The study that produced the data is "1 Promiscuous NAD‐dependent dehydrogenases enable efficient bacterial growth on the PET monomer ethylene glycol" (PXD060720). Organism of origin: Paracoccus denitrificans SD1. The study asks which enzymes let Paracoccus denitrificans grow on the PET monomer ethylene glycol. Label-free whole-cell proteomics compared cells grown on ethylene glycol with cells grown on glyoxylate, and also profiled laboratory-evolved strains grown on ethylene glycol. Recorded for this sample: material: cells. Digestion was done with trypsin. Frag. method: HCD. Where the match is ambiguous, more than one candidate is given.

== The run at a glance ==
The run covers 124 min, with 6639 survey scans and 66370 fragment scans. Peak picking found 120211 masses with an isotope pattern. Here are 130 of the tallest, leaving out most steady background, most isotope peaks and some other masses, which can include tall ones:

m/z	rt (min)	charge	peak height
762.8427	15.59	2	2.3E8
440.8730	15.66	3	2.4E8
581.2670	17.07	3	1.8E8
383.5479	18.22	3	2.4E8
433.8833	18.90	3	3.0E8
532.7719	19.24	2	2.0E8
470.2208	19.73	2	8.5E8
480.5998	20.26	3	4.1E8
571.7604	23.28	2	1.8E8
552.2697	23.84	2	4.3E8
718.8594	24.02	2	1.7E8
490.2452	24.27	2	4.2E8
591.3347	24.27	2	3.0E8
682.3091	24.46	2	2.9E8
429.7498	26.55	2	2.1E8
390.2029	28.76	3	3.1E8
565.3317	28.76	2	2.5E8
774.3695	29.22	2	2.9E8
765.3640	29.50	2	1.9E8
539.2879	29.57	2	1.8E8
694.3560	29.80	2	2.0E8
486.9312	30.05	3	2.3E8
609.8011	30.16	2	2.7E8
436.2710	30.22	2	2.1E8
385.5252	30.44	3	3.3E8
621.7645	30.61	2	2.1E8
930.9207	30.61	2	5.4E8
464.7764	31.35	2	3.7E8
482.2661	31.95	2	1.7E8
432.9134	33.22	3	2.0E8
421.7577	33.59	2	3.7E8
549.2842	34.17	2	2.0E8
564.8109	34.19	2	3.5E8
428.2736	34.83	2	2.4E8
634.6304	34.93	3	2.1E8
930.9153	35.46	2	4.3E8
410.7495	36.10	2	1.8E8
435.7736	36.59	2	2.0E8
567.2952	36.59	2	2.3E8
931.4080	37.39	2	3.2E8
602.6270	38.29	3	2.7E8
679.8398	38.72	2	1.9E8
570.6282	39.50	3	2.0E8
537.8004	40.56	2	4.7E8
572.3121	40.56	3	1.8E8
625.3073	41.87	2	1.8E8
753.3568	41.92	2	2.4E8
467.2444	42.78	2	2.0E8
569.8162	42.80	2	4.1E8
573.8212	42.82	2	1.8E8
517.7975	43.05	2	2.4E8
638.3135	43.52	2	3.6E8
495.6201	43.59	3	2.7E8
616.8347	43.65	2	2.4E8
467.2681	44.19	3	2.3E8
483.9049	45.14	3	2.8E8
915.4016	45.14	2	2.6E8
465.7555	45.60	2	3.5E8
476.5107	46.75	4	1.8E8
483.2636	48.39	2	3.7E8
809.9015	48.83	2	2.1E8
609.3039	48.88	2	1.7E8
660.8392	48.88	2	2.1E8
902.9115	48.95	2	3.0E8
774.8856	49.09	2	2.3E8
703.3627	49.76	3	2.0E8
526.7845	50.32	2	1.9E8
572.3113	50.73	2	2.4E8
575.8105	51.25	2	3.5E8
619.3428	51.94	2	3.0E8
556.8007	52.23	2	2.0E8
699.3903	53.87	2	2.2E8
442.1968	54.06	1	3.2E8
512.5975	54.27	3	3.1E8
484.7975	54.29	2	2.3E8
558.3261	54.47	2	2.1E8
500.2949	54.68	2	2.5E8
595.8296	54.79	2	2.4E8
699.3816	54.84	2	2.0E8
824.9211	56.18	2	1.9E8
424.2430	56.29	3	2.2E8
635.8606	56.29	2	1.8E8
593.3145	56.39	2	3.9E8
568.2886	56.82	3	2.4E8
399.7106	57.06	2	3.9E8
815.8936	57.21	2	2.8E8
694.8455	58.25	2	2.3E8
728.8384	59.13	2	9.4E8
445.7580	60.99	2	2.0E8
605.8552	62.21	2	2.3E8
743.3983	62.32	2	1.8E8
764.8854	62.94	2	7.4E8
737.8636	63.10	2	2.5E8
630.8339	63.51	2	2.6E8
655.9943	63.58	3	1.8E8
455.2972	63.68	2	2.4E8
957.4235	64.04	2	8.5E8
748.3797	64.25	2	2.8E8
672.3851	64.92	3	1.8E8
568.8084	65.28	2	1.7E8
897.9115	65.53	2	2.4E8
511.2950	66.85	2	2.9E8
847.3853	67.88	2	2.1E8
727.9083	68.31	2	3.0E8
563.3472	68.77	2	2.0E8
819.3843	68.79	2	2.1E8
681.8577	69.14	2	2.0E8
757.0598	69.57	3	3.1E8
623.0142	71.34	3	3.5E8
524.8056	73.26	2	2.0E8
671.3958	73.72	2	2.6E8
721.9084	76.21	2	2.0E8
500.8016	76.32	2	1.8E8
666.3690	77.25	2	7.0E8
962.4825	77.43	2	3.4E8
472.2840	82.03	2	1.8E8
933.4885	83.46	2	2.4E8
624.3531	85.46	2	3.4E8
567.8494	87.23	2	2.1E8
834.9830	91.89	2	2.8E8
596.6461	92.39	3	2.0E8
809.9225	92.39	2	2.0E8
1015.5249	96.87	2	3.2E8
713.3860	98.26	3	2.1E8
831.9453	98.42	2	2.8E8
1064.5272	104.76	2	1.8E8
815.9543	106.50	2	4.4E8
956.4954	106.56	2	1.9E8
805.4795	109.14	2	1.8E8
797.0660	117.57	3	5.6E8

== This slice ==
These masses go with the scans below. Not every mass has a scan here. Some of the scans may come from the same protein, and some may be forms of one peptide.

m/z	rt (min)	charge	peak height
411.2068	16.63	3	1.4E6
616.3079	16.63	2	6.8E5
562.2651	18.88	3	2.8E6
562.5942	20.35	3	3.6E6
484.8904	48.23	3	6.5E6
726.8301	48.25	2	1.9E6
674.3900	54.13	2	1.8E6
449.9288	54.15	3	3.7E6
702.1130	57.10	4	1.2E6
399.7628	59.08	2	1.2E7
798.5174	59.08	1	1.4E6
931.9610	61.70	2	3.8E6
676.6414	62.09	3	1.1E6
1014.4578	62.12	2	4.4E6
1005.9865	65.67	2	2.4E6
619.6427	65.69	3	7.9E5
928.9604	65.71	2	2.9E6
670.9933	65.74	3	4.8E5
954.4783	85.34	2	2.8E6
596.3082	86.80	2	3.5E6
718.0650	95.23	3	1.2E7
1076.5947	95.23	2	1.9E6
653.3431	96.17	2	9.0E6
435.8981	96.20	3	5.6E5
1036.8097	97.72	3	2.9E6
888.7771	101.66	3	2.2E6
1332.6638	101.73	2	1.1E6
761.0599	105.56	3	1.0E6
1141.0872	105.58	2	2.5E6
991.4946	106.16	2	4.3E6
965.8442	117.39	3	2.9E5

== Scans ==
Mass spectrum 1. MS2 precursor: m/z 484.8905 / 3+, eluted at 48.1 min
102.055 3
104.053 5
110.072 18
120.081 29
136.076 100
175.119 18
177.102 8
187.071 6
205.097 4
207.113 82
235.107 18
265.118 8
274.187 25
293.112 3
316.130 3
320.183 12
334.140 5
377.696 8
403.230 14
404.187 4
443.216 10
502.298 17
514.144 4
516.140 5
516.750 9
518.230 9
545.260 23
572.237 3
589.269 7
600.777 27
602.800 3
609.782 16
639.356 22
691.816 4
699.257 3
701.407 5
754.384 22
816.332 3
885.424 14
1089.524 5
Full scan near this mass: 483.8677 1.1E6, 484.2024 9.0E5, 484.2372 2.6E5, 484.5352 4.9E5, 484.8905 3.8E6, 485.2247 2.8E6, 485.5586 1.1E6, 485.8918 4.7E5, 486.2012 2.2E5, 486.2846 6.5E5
Identified fragments: 175.119: y1 | 274.187: y2 | 403.230: y3 | 502.298: y4 | 639.356: y5 | 320.183: y5++ | 754.384: y6 | 377.696: y6++ | 885.424: y7 | 443.216: y7++ | 516.750: y8++ | 1089.524: y9 | 545.260: y9++ | 609.782: y10++ | 235.107: b2 | 600.777: y10-H2O++ | 207.113: a2 | 177.102: GF-CO internal | 187.071: EG internal | 205.097: GF internal | 265.118: YE-CO internal | 293.112: YE internal | 316.130: EGF-H2O internal | 334.140: EGF internal | 102.055: immonium E | 104.053: immonium M | 110.072: immonium H | 120.081: immonium F | 136.076: immonium Y
Candidates, best first:
1) AYEGFMDHVEVR 99%
Source protein: Methionine--tRNA ligase (metG, A1B3P3)

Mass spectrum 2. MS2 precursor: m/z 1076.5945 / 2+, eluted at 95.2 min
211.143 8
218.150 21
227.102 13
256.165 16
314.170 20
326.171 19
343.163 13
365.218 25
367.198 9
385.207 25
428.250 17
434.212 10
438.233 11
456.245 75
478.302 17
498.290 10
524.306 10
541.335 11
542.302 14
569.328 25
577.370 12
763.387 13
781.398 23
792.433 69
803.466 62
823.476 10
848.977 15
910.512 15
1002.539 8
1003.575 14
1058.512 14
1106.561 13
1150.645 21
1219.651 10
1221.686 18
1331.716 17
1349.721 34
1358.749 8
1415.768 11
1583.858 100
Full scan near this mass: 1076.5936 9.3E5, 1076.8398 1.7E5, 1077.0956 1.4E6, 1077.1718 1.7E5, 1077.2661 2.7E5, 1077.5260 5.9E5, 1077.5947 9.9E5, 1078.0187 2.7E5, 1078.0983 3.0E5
Identified fragments: 218.150: y2 | 365.218: y3 | 478.302: y4 | 577.370: y5 | 803.466: y7 | 1003.575: y9 | 1150.645: y10 | 1221.686: y11 | 1358.749: y12 | 1415.768: y13 | 1583.858: y15 | 792.433: y15++ | 848.977: y16++ | 256.165: b3 | 385.207: b4 | 456.245: b5 | 569.328: b6 | 1002.539: b11 | 1349.721: b14 | 367.198: b4-H2O | 438.233: b5-H2O | 1331.716: b14-H2O | 428.250: a5 | 541.335: a6 | 211.143: LP internal | 227.102: PE internal | 314.170: ALE internal | 326.171: VPE internal | 434.212: PAGHA internal
Candidates, best first:
1) AALEALPAGHAFTVPEVLFAK 99%
Source protein: Methionine--tRNA ligase (metG, A1B3P3)

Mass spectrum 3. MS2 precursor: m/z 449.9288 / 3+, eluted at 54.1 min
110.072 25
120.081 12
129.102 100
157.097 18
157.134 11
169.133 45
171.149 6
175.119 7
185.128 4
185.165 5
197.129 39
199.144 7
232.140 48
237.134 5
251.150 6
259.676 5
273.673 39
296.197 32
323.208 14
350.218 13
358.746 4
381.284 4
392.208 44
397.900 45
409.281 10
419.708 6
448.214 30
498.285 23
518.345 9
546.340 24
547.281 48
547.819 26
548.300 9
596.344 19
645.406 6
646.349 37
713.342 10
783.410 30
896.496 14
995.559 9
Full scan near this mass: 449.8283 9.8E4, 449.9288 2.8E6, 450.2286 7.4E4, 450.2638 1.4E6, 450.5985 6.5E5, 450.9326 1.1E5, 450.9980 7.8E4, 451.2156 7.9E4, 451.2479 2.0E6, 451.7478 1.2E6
Identified fragments: 175.119: y1 | 232.140: y2 | 448.214: y4 | 547.281: y5 | 646.349: y6 | 783.410: y7 | 392.208: y7++ | 896.496: y8 | 995.559: y9 | 498.285: y9++ | 547.819: y10++ | 596.344: y11++ | 397.900: y11+++ | 157.097: b2 | 129.102: a2 | 169.133: VP-CO internal | 171.149: VV-CO internal | 197.129: VP internal | 199.144: VV internal | 237.134: HV internal | 251.150: IH internal | 296.197: VPV internal | 350.218: VIH internal | 409.281: PVVI internal | 546.340: PVVIH internal | 645.406: PVVIHV internal | 110.072: immonium H
Candidates, best first:
1) GVPVVIHVVTDGR 99%
Source protein: 2,3-bisphosphoglycerate-independent phosphoglycerate mutase (gpmI, A1B4Z9)

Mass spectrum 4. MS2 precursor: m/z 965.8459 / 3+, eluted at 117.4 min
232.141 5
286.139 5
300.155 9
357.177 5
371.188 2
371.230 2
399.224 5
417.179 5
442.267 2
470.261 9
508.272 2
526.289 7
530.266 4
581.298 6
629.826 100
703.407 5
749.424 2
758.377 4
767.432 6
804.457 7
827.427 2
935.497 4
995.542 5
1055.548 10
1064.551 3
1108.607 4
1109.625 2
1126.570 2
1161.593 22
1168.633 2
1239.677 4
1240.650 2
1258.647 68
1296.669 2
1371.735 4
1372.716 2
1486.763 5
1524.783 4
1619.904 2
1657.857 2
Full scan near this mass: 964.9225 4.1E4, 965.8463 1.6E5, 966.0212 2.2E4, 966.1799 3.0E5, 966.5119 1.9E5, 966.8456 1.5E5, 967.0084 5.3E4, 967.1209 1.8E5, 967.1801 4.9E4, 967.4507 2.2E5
Identified fragments: 232.141: y2 | 703.407: y7 | 804.457: y8 | 935.497: y9 | 1064.551: y10 | 1161.593: y11 | 581.298: y11++ | 1258.647: y12 | 629.826: y12++ | 1371.735: y13 | 1486.763: y14 | 300.155: b3 | 399.224: b4 | 470.261: b5 | 767.432: b8 | 995.542: b10 | 1239.677: b12 | 1296.669: b13 | 1524.783: b15 | 1240.650: y12-H2O | 749.424: b8-H2O | 371.230: a4 | 442.267: a5 | 286.139: ADV internal | 357.177: ADVA internal | 417.179: DLMG internal | 526.289: PTVLD internal
Candidates, best first:
1) LADVAPTVLDLMGLDLPPEMTGTSLIGR 99%
Source protein: 2,3-bisphosphoglycerate-independent phosphoglycerate mutase (gpmI, A1B4Z9)

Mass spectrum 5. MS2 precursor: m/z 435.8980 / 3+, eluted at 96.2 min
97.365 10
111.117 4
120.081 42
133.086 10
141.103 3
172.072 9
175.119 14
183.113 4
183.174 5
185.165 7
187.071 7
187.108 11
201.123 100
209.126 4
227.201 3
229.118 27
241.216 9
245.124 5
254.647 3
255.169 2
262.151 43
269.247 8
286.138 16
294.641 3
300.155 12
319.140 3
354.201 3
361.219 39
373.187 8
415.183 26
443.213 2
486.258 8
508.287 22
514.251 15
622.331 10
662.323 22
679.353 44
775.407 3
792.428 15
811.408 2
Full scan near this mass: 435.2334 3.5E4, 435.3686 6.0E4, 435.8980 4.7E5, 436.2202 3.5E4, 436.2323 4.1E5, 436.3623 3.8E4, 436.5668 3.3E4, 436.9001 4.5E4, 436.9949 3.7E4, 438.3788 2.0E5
Identified fragments: 175.119: y1 | 262.151: y2 | 361.219: y3 | 508.287: y4 | 254.647: y4++ | 622.331: y5 | 679.353: y6 | 229.118: b2 | 300.155: b3 | 415.183: b4 | 514.251: b5 | 245.124: y2-NH3 | 662.323: y6-NH3 | 775.407: y7-NH3 | 201.123: a2 | 486.258: a5 | 172.072: GN internal | 187.071: AD internal | 187.108: VS internal | 286.138: ADV internal | 319.140: GNF internal | 120.081: immonium F
Candidates, best first:
1) DLADVLGNFVSR 99%
Source protein: Methionine--tRNA ligase (metG, A1B3P3)

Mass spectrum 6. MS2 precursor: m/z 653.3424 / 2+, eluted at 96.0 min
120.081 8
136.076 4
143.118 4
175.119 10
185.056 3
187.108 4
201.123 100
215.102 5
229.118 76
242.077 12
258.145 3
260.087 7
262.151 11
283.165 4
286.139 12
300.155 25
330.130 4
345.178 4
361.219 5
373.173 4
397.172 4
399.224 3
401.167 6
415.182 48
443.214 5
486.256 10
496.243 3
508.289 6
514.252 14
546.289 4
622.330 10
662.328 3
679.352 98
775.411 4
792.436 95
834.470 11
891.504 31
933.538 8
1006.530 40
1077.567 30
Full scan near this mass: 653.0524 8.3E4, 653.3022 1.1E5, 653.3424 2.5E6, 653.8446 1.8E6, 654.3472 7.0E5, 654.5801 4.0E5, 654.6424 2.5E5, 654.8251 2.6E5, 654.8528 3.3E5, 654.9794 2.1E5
Same neutral mass as scan 5, at another charge and at about the same time. The peaks in common include that scan's b4, b5, y1, y2, y3, y4, y5 and y6.
Identified fragments: 175.119: y1 | 262.151: y2 | 361.219: y3 | 508.289: y4 | 622.330: y5 | 679.352: y6 | 792.436: y7 | 891.504: y8 | 1006.530: y9 | 1077.567: y10 | 229.118: b2 | 300.155: b3 | 415.182: b4 | 514.252: b5 | 662.328: y6-NH3 | 775.411: y7-NH3 | 397.172: b4-H2O | 496.243: b5-H2O | 201.123: a2 | 486.256: a5 | 187.108: VS internal | 215.102: DV internal | 286.139: ADV internal | 399.224: LADV internal | 120.081: immonium F
Candidates, best first:
1) DLADVLGNFVSR 99%
Source protein: Methionine--tRNA ligase (metG, A1B3P3)

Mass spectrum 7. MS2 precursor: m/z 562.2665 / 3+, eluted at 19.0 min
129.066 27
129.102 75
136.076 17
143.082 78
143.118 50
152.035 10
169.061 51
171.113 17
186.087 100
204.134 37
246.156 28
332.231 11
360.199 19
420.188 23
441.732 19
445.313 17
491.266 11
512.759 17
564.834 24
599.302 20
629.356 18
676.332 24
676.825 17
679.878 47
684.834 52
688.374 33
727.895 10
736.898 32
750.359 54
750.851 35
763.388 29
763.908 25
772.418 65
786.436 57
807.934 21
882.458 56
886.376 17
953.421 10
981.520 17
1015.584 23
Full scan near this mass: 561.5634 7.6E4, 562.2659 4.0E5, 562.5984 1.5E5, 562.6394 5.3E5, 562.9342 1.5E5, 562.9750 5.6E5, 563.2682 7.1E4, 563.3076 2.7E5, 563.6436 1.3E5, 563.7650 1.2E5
Identified fragments: 360.199: y4 | 688.374: y7 | 882.458: y9 | 441.732: y9++ | 981.520: y10 | 491.266: y10++ | 599.302: y12++ | 684.834: y14++ | 750.359: y15++ | 186.087: b2 | 169.061: b2-NH3
Candidates, best first:
1) GQMGNSEVGHTNIGAGR 90%
Source protein: 2,3-bisphosphoglycerate-independent phosphoglycerate mutase (gpmI, A1B4Z9)
Likely also present: AAANTELTKPEDIKGK (3+), giving 143.082: b2 | 204.134: y2 | 332.231: y3 | 445.313: y4 | 786.436: y7 | 1015.584: y9

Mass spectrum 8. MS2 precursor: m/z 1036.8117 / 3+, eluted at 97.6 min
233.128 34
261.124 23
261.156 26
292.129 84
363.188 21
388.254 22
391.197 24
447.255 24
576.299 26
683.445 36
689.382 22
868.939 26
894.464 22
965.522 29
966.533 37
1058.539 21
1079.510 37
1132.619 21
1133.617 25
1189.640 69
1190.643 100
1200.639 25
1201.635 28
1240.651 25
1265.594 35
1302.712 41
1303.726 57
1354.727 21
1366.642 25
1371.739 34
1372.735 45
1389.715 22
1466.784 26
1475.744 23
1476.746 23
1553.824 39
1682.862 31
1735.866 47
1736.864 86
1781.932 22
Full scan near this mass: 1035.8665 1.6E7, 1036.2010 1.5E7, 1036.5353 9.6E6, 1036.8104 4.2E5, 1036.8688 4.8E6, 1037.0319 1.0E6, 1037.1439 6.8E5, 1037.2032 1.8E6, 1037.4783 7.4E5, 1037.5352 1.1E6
Identified fragments: 261.156: y2 | 447.255: y4 | 1079.510: y9 | 1265.594: y10 | 1366.642: y11 | 894.464: b7
Candidates, best first:
1) WWLLSHAPESGDSEFTWDNFQQSVNK 60%
Source protein: Methionine--tRNA ligase (metG, A1B3P3), if the peptide is right

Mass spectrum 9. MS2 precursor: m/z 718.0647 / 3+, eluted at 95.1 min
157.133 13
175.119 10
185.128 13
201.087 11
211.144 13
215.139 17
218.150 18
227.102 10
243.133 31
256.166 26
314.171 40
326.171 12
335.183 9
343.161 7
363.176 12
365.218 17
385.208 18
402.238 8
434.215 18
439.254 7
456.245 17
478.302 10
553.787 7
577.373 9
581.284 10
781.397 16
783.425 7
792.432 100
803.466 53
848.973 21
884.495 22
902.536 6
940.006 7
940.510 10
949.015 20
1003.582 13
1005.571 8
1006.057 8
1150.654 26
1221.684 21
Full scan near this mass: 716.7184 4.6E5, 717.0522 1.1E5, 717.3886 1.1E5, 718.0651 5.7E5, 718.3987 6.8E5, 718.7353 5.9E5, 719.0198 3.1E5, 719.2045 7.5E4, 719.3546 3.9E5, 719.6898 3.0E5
The same neutral mass as scan 2, in a different charge state and at about the same time. Recurring here: that scan's y4, y5, y7, y9, y10, y11, y15++ and y16++.
Identified fragments: 218.150: y2 | 365.218: y3 | 478.302: y4 | 577.373: y5 | 803.466: y7 | 402.238: y7++ | 902.536: y8 | 1003.582: y9 | 1150.654: y10 | 1221.684: y11 | 792.432: y15++ | 848.973: y16++ | 884.495: y17++ | 949.015: y18++ | 256.166: b3 | 385.208: b4 | 456.245: b5 | 783.425: y15-H2O++ | 940.006: y18-H2O++ | 940.510: y18-NH3++ | 157.133: AL-CO internal | 185.128: AL internal | 201.087: EA internal | 211.144: LP internal | 215.139: LE-CO internal | 227.102: PE internal | 243.133: LE internal | 314.171: ALE internal | 326.171: VPE internal | 363.176: PAGH internal | 434.215: PAGHA internal | 439.254: PEVL internal | 581.284: PAGHAF internal
Candidates, best first:
1) AALEALPAGHAFTVPEVLFAK 99%
Source protein: Methionine--tRNA ligase (metG, A1B3P3)

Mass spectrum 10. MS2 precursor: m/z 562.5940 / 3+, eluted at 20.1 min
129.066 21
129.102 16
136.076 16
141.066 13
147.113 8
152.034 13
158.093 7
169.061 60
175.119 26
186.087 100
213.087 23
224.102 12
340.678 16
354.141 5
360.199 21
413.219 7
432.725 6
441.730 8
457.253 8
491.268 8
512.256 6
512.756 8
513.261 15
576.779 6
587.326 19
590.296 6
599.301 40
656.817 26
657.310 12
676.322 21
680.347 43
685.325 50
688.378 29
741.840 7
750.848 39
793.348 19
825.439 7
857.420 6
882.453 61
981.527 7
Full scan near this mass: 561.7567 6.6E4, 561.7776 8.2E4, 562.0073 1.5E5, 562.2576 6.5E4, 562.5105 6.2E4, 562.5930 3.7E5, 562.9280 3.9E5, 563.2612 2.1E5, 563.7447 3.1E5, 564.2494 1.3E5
Against scan 7, this peptide measures about 0.98 Da heavier. The peaks in common include that scan's b2, y4, y7, y9, y9++, y10, y10++ and y12++. Moved by the same mass, divided by the ion's charge: scan 7's y14++ to 685.325, y15++ to 750.848.
Identified fragments: 175.119: y1 | 360.199: y4 | 587.326: y6 | 688.378: y7 | 825.439: y8 | 413.219: y8++ | 882.453: y9 | 441.730: y9++ | 981.527: y10 | 491.268: y10++ | 599.301: y12++ | 656.817: y13++ | 685.325: y14++ | 750.848: y15++ | 186.087: b2 | 432.725: y9-H2O++ | 590.296: y12-H2O++ | 676.322: y14-H2O++ | 741.840: y15-H2O++ | 169.061: b2-NH3 | 158.093: a2 | 129.066: GA internal
Candidates, best first:
1) GQMGN(deam)SEVGHTNIGAGR 99%
Source protein: 2,3-bisphosphoglycerate-independent phosphoglycerate mutase (gpmI, A1B4Z9)

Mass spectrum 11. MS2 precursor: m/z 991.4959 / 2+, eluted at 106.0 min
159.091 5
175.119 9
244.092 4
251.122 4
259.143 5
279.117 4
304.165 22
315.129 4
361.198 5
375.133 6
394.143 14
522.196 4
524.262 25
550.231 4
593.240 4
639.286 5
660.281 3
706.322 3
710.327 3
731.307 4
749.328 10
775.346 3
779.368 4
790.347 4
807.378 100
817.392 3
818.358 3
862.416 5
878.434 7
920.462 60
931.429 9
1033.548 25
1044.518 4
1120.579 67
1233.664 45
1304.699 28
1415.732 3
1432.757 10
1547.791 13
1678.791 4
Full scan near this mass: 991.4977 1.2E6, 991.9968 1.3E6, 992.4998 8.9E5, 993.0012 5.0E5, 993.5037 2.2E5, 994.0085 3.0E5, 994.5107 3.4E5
Identified fragments: 175.119: y1 | 361.198: y2 | 524.262: y3 | 639.286: y4 | 710.327: y5 | 807.378: y6 | 920.462: y7 | 1033.548: y8 | 1120.579: y9 | 1233.664: y10 | 1304.699: y11 | 1432.757: y12 | 1547.791: y13 | 304.165: b3 | 550.231: b5 | 749.328: b7 | 862.416: b8 | 790.347: y6-NH3 | 1415.732: y12-NH3 | 660.281: b6-H2O | 931.429: b9-H2O | 1044.518: b10-H2O | 244.092: DQ internal | 251.122: FM-CO internal | 279.117: FM internal | 315.129: DQA internal | 375.133: MDQ internal | 394.143: FMD internal | 159.091: immonium W
Candidates, best first:
1) GVFMDQALSILPADYWR 99%
Source protein: Methionine--tRNA ligase (metG, A1B3P3)

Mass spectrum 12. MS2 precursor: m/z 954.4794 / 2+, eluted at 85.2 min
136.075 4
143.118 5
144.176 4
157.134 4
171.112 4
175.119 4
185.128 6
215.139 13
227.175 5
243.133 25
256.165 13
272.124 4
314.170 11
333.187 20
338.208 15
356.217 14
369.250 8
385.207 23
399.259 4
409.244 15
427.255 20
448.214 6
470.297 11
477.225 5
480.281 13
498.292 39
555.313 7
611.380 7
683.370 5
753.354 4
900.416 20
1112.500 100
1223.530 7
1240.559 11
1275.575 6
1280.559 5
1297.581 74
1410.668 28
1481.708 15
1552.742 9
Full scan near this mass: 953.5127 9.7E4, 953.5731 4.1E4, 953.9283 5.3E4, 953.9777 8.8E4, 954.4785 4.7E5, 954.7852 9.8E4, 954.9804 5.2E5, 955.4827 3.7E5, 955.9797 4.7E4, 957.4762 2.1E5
Identified fragments: 175.119: y1 | 333.187: y3 | 448.214: y4 | 753.354: y7 | 900.416: y8 | 1112.500: y10 | 1240.559: y11 | 1297.581: y12 | 1410.668: y13 | 1481.708: y14 | 1552.742: y15 | 243.133: b2 | 356.217: b3 | 427.255: b4 | 498.292: b5 | 611.380: b6 | 1223.530: y11-NH3 | 1280.559: y12-NH3 | 338.208: b3-H2O | 409.244: b4-H2O | 480.281: b5-H2O | 215.139: a2 | 399.259: a4 | 470.297: a5 | 143.118: IG-CO internal | 157.134: LA-CO internal | 171.112: IG internal | 185.128: LA internal | 227.175: IL internal | 256.165: LAA internal | 369.250: ILAA internal
Candidates, best first:
1) EILAAIGQPDFSAFDTGR 99%
Source protein: 2,3-bisphosphoglycerate-independent phosphoglycerate mutase (gpmI, A1B4Z9)

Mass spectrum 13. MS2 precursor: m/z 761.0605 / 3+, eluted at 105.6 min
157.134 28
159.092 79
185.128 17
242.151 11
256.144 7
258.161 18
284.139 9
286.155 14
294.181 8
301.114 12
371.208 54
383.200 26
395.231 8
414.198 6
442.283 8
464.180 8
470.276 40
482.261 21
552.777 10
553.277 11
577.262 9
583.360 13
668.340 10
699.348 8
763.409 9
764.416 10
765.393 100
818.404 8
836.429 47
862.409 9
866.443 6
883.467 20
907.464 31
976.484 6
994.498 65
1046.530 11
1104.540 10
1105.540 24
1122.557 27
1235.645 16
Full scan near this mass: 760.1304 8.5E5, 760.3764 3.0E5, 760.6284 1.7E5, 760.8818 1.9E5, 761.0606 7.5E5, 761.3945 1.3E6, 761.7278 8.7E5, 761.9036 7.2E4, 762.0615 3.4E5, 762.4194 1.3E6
Identified fragments: 294.181: y2 | 395.231: y3 | 482.261: y4 | 668.340: y5 | 765.393: y6 | 383.200: y6++ | 836.429: y7 | 907.464: y8 | 994.498: y9 | 1122.557: y10 | 1235.645: y11 | 185.128: b2 | 371.208: b3 | 470.276: b4 | 583.360: b5 | 883.467: b8 | 1046.530: b9 | 976.484: y9-H2O | 1104.540: y10-H2O | 1105.540: y10-NH3 | 552.777: y10-H2O++ | 866.443: b8-NH3 | 157.134: a2 | 442.283: a4 | 242.151: LQ internal | 256.144: PW-CO internal | 258.161: WV-CO internal | 284.139: PW internal | 286.155: WV internal | 301.114: GNE internal | 414.198: LGNE internal | 464.180: GNEY internal | 159.092: immonium W | 553.277: y10-H2O++ M+1
Candidates, best first:
1) AIWVLGNEYLQSAAPWSTFK 99%
Source protein: Methionine--tRNA ligase (metG, A1B3P3)

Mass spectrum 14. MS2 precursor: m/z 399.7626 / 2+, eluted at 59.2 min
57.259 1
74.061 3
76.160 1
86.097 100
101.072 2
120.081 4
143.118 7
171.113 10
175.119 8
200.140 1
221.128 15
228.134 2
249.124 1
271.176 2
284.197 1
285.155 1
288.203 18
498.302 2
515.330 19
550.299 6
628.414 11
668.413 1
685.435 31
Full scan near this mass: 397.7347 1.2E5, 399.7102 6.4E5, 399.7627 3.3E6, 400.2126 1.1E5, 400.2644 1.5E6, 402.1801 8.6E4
Identified fragments: 175.119: y1 | 288.203: y2 | 515.330: y4 | 628.414: y5 | 685.435: y6 | 171.113: b2 | 284.197: b3 | 271.176: y2-NH3 | 498.302: y4-NH3 | 668.413: y6-NH3 | 143.118: a2 | 200.140: LN-CO internal | 228.134: LN internal | 285.155: GLN internal | 86.097: immonium L/I
Candidates, best first:
1) LGLNLIR 99%
Source protein: Methionine--tRNA ligase (metG, A1B3P3)

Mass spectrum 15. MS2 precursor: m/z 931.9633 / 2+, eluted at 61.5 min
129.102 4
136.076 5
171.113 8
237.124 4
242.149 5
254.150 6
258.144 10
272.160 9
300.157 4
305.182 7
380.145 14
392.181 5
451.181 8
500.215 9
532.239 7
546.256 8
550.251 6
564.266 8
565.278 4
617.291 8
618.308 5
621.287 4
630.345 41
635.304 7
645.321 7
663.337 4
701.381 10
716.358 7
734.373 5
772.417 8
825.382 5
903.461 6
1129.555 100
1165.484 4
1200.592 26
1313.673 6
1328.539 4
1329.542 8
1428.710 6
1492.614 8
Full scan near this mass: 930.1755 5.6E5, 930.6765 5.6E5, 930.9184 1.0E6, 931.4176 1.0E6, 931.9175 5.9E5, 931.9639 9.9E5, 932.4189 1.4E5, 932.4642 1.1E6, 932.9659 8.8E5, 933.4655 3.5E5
Identified fragments: 305.182: y3 | 630.345: y6 | 701.381: y7 | 772.417: y8 | 903.461: y9 | 1129.555: y11 | 565.278: y11++ | 1200.592: y12 | 1313.673: y13 | 1428.710: y14 | 171.113: b2 | 272.160: b3 | 550.251: b5 | 663.337: b6 | 734.373: b7 | 129.102: y1-H2O | 254.150: b3-H2O | 532.239: b5-H2O | 645.321: b6-H2O | 716.358: b7-H2O | 258.144: VSA internal | 300.157: DLA internal | 380.145: TYD internal | 392.181: YDL internal | 451.181: ATYD internal | 500.215: PEMAA internal | 136.076: immonium Y
Candidates, best first:
1) VATYDLAPEMAAPEVSAK 99%
Source protein: 2,3-bisphosphoglycerate-independent phosphoglycerate mutase (gpmI, A1B4Z9)

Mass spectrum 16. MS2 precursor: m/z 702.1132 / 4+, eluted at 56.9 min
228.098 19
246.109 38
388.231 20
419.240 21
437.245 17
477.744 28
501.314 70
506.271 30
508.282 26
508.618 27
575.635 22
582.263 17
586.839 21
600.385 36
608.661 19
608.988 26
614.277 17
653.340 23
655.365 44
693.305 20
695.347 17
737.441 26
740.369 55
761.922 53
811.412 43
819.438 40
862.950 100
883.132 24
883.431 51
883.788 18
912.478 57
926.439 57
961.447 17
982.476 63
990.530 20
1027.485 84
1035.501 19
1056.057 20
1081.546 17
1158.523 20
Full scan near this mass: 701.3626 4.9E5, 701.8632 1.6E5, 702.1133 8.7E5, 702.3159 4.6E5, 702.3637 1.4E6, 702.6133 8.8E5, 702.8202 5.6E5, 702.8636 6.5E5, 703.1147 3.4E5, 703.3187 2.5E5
Identified fragments: 388.231: y4 | 501.314: y5 | 600.385: y6 | 737.441: y7 | 586.839: y11++ | 655.365: y12++ | 437.245: y12+++ | 761.922: y15++ | 508.282: y15+++ | 819.438: y16++ | 862.950: y17++ | 575.635: y17+++ | 912.478: y18++ | 608.661: y18+++ | 990.530: y20++ | 1056.057: y21++ | 883.132: y27+++ | 582.263: b7 | 695.347: b8 | 982.476: b11 | 1081.546: b12 | 508.618: y15+++ M+1
Candidates, best first:
1) ASGGTAHLMGVVSDGGVHGHIQHVIAAAR 99%
Source protein: 2,3-bisphosphoglycerate-independent phosphoglycerate mutase (gpmI, A1B4Z9)

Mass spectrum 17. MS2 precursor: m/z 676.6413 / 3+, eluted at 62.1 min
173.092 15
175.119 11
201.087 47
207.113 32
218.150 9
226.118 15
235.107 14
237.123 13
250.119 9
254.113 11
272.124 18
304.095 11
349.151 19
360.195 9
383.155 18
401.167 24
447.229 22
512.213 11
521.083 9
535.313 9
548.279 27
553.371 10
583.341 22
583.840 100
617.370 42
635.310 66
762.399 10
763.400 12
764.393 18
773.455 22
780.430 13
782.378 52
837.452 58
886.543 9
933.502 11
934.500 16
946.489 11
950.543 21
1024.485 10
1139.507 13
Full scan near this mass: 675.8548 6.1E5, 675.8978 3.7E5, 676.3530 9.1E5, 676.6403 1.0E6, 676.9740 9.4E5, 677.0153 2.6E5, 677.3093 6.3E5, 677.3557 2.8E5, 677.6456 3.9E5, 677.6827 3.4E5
Identified fragments: 175.119: y1 | 360.195: y3 | 447.229: y4 | 548.279: y5 | 635.310: y6 | 782.378: y7 | 1024.485: y10 | 1139.507: y11 | 235.107: b2 | 349.151: b3 | 512.213: b4 | 207.113: a2
Candidates, best first:
1) SFNYLTYDGGQFSTSQGR 99%
Source protein: Methionine--tRNA ligase (metG, A1B3P3)

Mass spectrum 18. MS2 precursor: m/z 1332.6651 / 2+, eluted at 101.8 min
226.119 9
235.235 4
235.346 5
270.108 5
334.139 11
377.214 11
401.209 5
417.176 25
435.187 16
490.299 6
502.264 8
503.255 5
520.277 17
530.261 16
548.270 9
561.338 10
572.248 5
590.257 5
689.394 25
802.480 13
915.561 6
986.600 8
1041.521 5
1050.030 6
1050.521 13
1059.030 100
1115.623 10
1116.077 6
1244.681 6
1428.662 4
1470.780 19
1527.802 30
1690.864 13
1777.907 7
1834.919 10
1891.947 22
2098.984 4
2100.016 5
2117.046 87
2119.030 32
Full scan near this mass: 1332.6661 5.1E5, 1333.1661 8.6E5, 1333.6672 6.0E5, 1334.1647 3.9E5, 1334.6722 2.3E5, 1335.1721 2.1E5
Identified fragments: 377.214: y3 | 490.299: y4 | 561.338: y5 | 689.394: y6 | 802.480: y7 | 915.561: y8 | 986.600: y9 | 1244.681: y11 | 1470.780: y13 | 1527.802: y14 | 1690.864: y15 | 1777.907: y16 | 1834.919: y17 | 1891.947: y18 | 2117.046: y20 | 1059.030: y20++ | 334.139: b3 | 435.187: b4 | 548.270: b5 | 2100.016: y20-NH3 | 1050.030: y20-H2O++ | 1050.521: y20-NH3++ | 417.176: b4-H2O | 530.261: b5-H2O | 520.277: a5 | 226.119: PQ internal | 590.257: PQGGSY internal
Candidates, best first:
1) FGETIPQGGSYGPEEEALIQALTTR 99%
Source protein: Methionine--tRNA ligase (metG, A1B3P3)

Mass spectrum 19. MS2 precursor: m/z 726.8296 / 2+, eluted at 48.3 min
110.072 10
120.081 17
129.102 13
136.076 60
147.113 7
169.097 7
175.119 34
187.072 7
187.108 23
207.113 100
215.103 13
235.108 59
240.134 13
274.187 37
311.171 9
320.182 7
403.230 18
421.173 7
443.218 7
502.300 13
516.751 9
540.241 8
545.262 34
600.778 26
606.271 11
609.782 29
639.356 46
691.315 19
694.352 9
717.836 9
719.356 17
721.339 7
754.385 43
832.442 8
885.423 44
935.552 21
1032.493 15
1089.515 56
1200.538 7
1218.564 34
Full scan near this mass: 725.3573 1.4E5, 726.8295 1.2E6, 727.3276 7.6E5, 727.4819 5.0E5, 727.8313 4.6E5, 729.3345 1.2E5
Same neutral mass as scan 1, in a different charge state and at about the same time. Recurring here: that scan's y5, y6, y7, y7++, y8++, y9, y9++ and y10++.
Identified fragments: 175.119: y1 | 274.187: y2 | 403.230: y3 | 502.300: y4 | 639.356: y5 | 754.385: y6 | 885.423: y7 | 443.218: y7++ | 1032.493: y8 | 516.751: y8++ | 1089.515: y9 | 545.262: y9++ | 1218.564: y10 | 609.782: y10++ | 691.315: y11++ | 235.108: b2 | 421.173: b4 | 1200.538: y10-H2O | 600.778: y10-H2O++ | 207.113: a2 | 187.072: EG internal | 110.072: immonium H | 120.081: immonium F | 136.076: immonium Y
Candidates, best first:
1) AYEGFMDHVEVR 99%
Source protein: Methionine--tRNA ligase (metG, A1B3P3)

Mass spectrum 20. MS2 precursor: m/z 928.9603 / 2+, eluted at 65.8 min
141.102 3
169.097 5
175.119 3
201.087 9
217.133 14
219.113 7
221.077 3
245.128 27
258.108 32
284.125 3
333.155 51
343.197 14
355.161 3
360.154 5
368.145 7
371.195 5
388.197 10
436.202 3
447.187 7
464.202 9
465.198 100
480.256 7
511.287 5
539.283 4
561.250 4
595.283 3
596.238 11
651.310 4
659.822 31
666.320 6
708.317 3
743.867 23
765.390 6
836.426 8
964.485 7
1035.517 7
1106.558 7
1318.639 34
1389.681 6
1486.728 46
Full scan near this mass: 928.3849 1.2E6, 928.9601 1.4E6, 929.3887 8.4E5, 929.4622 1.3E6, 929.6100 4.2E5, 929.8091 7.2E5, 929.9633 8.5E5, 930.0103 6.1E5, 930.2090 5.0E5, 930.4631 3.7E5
Identified fragments: 175.119: y1 | 480.256: y4 | 595.283: y5 | 666.320: y6 | 765.390: y7 | 836.426: y8 | 964.485: y9 | 1035.517: y10 | 1106.558: y11 | 1318.639: y13 | 659.822: y13++ | 1389.681: y14 | 1486.728: y15 | 743.867: y15++ | 201.087: b2 | 258.108: b3 | 371.195: b4 | 539.283: b6 | 651.310: y13-NH3++ | 343.197: a4 | 511.287: a6 | 141.102: PA-CO internal | 169.097: PA internal | 284.125: APD internal | 355.161: APDA internal
Candidates, best first:
1) AEGLPAPDAAQAVADAYAR 99%
Source protein: 2,3-bisphosphoglycerate-independent phosphoglycerate mutase (gpmI, A1B4Z9)

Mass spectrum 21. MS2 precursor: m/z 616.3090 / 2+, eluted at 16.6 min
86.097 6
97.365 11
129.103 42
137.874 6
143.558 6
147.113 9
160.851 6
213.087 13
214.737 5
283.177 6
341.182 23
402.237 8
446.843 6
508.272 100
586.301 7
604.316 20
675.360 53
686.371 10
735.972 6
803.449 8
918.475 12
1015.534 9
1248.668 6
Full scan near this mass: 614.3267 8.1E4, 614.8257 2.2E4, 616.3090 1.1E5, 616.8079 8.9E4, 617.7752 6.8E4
Identified fragments: 604.316: y5 | 675.360: y6 | 803.449: y7 | 402.237: y7++ | 918.475: y8 | 1015.534: y9 | 508.272: y9++ | 213.087: DP internal | 341.182: PDK internal
Candidates, best first:
1) TDPDKAAMQVR 99%
Source protein: Methionine--tRNA ligase (metG, A1B3P3)

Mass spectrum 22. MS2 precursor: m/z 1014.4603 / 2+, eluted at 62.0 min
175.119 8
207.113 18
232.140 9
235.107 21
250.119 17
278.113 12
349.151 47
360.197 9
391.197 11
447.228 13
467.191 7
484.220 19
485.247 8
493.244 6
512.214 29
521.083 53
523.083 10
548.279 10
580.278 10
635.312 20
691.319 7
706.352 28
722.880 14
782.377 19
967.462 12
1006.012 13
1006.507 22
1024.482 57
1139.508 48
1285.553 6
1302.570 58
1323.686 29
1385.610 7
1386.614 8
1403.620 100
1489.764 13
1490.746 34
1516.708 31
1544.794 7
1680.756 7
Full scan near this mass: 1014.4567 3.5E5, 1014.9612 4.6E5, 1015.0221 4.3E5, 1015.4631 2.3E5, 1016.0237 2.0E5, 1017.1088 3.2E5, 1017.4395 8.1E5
Same neutral mass as scan 17, in a different charge state and at about the same time. Recurring here: that scan's y1, y3, y4, y5, y6, y7, y10 and y11.
Identified fragments: 175.119: y1 | 232.140: y2 | 360.197: y3 | 447.228: y4 | 548.279: y5 | 635.312: y6 | 782.377: y7 | 967.462: y9 | 1024.482: y10 | 1139.508: y11 | 1302.570: y12 | 1403.620: y13 | 1516.708: y14 | 235.107: b2 | 349.151: b3 | 512.214: b4 | 1285.553: y12-NH3 | 1385.610: y13-H2O | 207.113: a2 | 484.220: a4 | 250.119: NY-CO internal | 278.113: NY internal | 391.197: NYL internal | 1386.614: y13-H2O M+1
Candidates, best first:
1) SFNYLTYDGGQFSTSQGR 99%
Source protein: Methionine--tRNA ligase (metG, A1B3P3)

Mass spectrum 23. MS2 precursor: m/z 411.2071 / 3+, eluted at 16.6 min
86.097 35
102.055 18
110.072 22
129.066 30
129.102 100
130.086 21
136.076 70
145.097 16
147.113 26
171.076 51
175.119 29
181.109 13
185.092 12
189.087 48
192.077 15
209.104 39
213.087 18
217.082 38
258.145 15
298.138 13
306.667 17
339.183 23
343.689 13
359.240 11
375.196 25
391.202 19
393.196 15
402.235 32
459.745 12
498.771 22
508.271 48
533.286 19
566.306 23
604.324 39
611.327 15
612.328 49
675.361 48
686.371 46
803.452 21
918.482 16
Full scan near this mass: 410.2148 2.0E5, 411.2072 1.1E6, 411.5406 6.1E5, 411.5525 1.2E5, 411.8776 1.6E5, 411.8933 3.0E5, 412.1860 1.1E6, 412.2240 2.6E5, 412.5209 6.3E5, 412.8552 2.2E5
Same neutral mass as scan 21, in a different charge state and at about the same time. Recurring here: that scan's y5, y6, y7, y7++, y8 and y9++.
Identified fragments: 175.119: y1 | 533.286: y4 | 604.324: y5 | 675.361: y6 | 803.452: y7 | 402.235: y7++ | 918.482: y8 | 459.745: y8++ | 508.271: y9++ | 339.183: y9+++ | 217.082: b2 | 189.087: a2
Candidates, best first:
1) TDPDKAAMQVR 99%
Source protein: Methionine--tRNA ligase (metG, A1B3P3)

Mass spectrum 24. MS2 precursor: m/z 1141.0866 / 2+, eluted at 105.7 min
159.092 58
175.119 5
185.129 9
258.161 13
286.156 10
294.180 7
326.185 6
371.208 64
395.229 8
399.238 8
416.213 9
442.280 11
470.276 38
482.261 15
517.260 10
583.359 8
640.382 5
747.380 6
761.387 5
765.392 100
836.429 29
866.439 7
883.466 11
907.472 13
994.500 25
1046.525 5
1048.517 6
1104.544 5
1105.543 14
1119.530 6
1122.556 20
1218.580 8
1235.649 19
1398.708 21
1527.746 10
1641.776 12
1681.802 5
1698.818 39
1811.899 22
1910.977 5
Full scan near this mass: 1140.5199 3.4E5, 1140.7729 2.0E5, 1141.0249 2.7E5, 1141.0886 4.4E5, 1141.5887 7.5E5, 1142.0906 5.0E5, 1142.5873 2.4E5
The same neutral mass as scan 13, in a different charge state and at about the same time. Shared peaks include scan 13's y3, y4, y6, y7, y8, y9, y10 and y11.
Identified fragments: 294.180: y2 | 395.229: y3 | 482.261: y4 | 765.392: y6 | 836.429: y7 | 907.472: y8 | 994.500: y9 | 1122.556: y10 | 1235.649: y11 | 1398.708: y12 | 1527.746: y13 | 1641.776: y14 | 1698.818: y15 | 1811.899: y16 | 1910.977: y17 | 185.129: b2 | 371.208: b3 | 470.276: b4 | 583.359: b5 | 640.382: b6 | 883.466: b8 | 1046.525: b9 | 747.380: y6-H2O | 1104.544: y10-H2O | 866.439: b8-NH3 | 442.280: a4 | 258.161: WV-CO internal | 286.156: WV internal | 399.238: IWV internal | 159.092: immonium W
Candidates, best first:
1) AIWVLGNEYLQSAAPWSTFK 99%
Source protein: Methionine--tRNA ligase (metG, A1B3P3)

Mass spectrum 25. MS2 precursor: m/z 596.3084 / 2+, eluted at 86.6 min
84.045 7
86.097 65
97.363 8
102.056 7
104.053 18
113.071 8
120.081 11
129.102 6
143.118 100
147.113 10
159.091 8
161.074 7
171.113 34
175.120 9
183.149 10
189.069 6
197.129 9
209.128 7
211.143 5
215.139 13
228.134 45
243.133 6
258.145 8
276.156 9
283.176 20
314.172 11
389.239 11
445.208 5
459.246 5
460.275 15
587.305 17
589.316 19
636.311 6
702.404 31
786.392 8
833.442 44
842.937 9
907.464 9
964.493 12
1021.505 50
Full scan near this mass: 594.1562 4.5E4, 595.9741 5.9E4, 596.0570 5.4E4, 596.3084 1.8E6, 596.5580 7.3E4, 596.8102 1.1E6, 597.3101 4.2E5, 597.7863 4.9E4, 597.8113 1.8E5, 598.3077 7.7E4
Identified fragments: 147.113: y1 | 276.156: y2 | 389.239: y3 | 460.275: y4 | 589.316: y5 | 702.404: y6 | 833.442: y7 | 964.493: y8 | 1021.505: y9 | 171.113: b2 | 228.134: b3 | 129.102: y1-H2O | 258.145: y2-H2O | 143.118: a2 | 587.305: precursor-H2O++ | 161.074: GM-CO internal | 189.069: GM internal | 215.139: LE-CO internal | 243.133: LE internal | 314.172: LEA internal | 445.208: MLEA internal | 84.045: immonium E-H2O | 86.097: immonium L/I | 102.056: immonium E | 104.053: immonium M
Candidates, best first:
1) GLGMMLEALEK 99%
Source protein: 2,3-bisphosphoglycerate-independent phosphoglycerate mutase (gpmI, A1B4Z9)

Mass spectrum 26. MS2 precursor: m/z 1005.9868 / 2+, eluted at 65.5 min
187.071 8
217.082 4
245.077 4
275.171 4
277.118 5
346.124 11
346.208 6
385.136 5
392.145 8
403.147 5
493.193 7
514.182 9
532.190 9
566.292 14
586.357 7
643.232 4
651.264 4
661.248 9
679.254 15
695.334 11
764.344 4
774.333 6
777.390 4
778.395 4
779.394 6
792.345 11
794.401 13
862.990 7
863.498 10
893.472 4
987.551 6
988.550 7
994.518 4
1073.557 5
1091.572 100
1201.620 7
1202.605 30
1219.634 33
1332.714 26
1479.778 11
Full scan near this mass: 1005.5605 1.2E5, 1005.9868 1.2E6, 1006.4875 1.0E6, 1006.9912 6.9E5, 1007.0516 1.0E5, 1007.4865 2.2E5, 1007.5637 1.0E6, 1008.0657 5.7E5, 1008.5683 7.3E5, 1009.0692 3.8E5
Identified fragments: 275.171: y3 | 346.208: y4 | 566.292: y6 | 695.334: y7 | 794.401: y8 | 893.472: y9 | 994.518: y10 | 1091.572: y11 | 1219.634: y12 | 1332.714: y13 | 1479.778: y14 | 187.071: b2 | 403.147: b4 | 532.190: b5 | 679.254: b6 | 792.345: b7 | 1073.557: y11-H2O | 1201.620: y12-H2O | 1202.605: y12-NH3 | 385.136: b4-H2O | 514.182: b5-H2O | 661.248: b6-H2O | 774.333: b7-H2O | 651.264: a6 | 764.344: a7 | 217.082: TD internal | 245.077: DE internal | 277.118: EF internal | 346.124: ETD internal | 392.145: DEF internal | 493.193: TDEF internal
Candidates, best first:
1) GETDEFIQPTVVEGYAGAK 99%
Source protein: 2,3-bisphosphoglycerate-independent phosphoglycerate mutase (gpmI, A1B4Z9)

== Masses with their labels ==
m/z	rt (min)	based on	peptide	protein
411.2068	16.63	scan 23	TDPDKAAMQVR	metG
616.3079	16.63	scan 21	TDPDKAAMQVR	metG
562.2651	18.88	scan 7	GQMGNSEVGHTNIGAGR	gpmI
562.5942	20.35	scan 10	GQMGN(deam)SEVGHTNIGAGR	gpmI
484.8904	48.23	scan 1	AYEGFMDHVEVR	metG
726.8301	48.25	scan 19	AYEGFMDHVEVR	metG
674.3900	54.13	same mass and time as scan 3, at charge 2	GVPVVIHVVTDGR	gpmI
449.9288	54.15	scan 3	GVPVVIHVVTDGR	gpmI
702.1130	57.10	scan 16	ASGGTAHLMGVVSDGGVHGHIQHVIAAAR	gpmI
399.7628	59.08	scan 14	LGLNLIR	metG
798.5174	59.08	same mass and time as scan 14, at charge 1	LGLNLIR	metG
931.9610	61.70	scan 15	VATYDLAPEMAAPEVSAK	gpmI
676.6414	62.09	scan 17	SFNYLTYDGGQFSTSQGR	metG
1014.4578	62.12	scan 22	SFNYLTYDGGQFSTSQGR	metG
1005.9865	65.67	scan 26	GETDEFIQPTVVEGYAGAK	gpmI
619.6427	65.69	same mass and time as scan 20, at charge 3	AEGLPAPDAAQAVADAYAR	gpmI
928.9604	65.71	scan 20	AEGLPAPDAAQAVADAYAR	gpmI
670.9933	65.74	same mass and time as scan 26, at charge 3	GETDEFIQPTVVEGYAGAK	gpmI
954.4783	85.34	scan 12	EILAAIGQPDFSAFDTGR	gpmI
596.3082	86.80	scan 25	GLGMMLEALEK	gpmI
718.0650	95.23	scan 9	AALEALPAGHAFTVPEVLFAK	metG
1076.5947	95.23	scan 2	AALEALPAGHAFTVPEVLFAK	metG
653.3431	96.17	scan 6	DLADVLGNFVSR	metG
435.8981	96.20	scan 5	DLADVLGNFVSR	metG
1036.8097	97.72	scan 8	WWLLSHAPESGDSEFTWDNFQQSVNK (uncertain)	metG, if the peptide is right
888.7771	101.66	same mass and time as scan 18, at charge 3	FGETIPQGGSYGPEEEALIQALTTR	metG
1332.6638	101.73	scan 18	FGETIPQGGSYGPEEEALIQALTTR	metG
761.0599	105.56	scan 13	AIWVLGNEYLQSAAPWSTFK	metG
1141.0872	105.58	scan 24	AIWVLGNEYLQSAAPWSTFK	metG
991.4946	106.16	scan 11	GVFMDQALSILPADYWR	metG
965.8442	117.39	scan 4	LADVAPTVLDLMGLDLPPEMTGTSLIGR	gpmI

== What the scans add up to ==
- Scans 1, 2, 5, 6, 9, 11, 13, 14, 17, 18, 19, 21, 22, 23 and 24: 9 peptides of Methionine--tRNA ligase (metG, A1B3P3). These scans cover residues 336-370, 397-408, 417-441, 444-455, 463-500 and 534-554 of its 572 residues. Scan 8 may belong here too.
- Scans 3, 4, 7, 10, 12, 15, 16, 20, 25 and 26: 9 peptides of 2,3-bisphosphoglycerate-independent phosphoglycerate mutase (gpmI, A1B4Z9). These scans cover residues 58-74, 107-135, 141-153, 206-243, 260-277, 359-376, 417-427 and 479-506 of its 507 residues.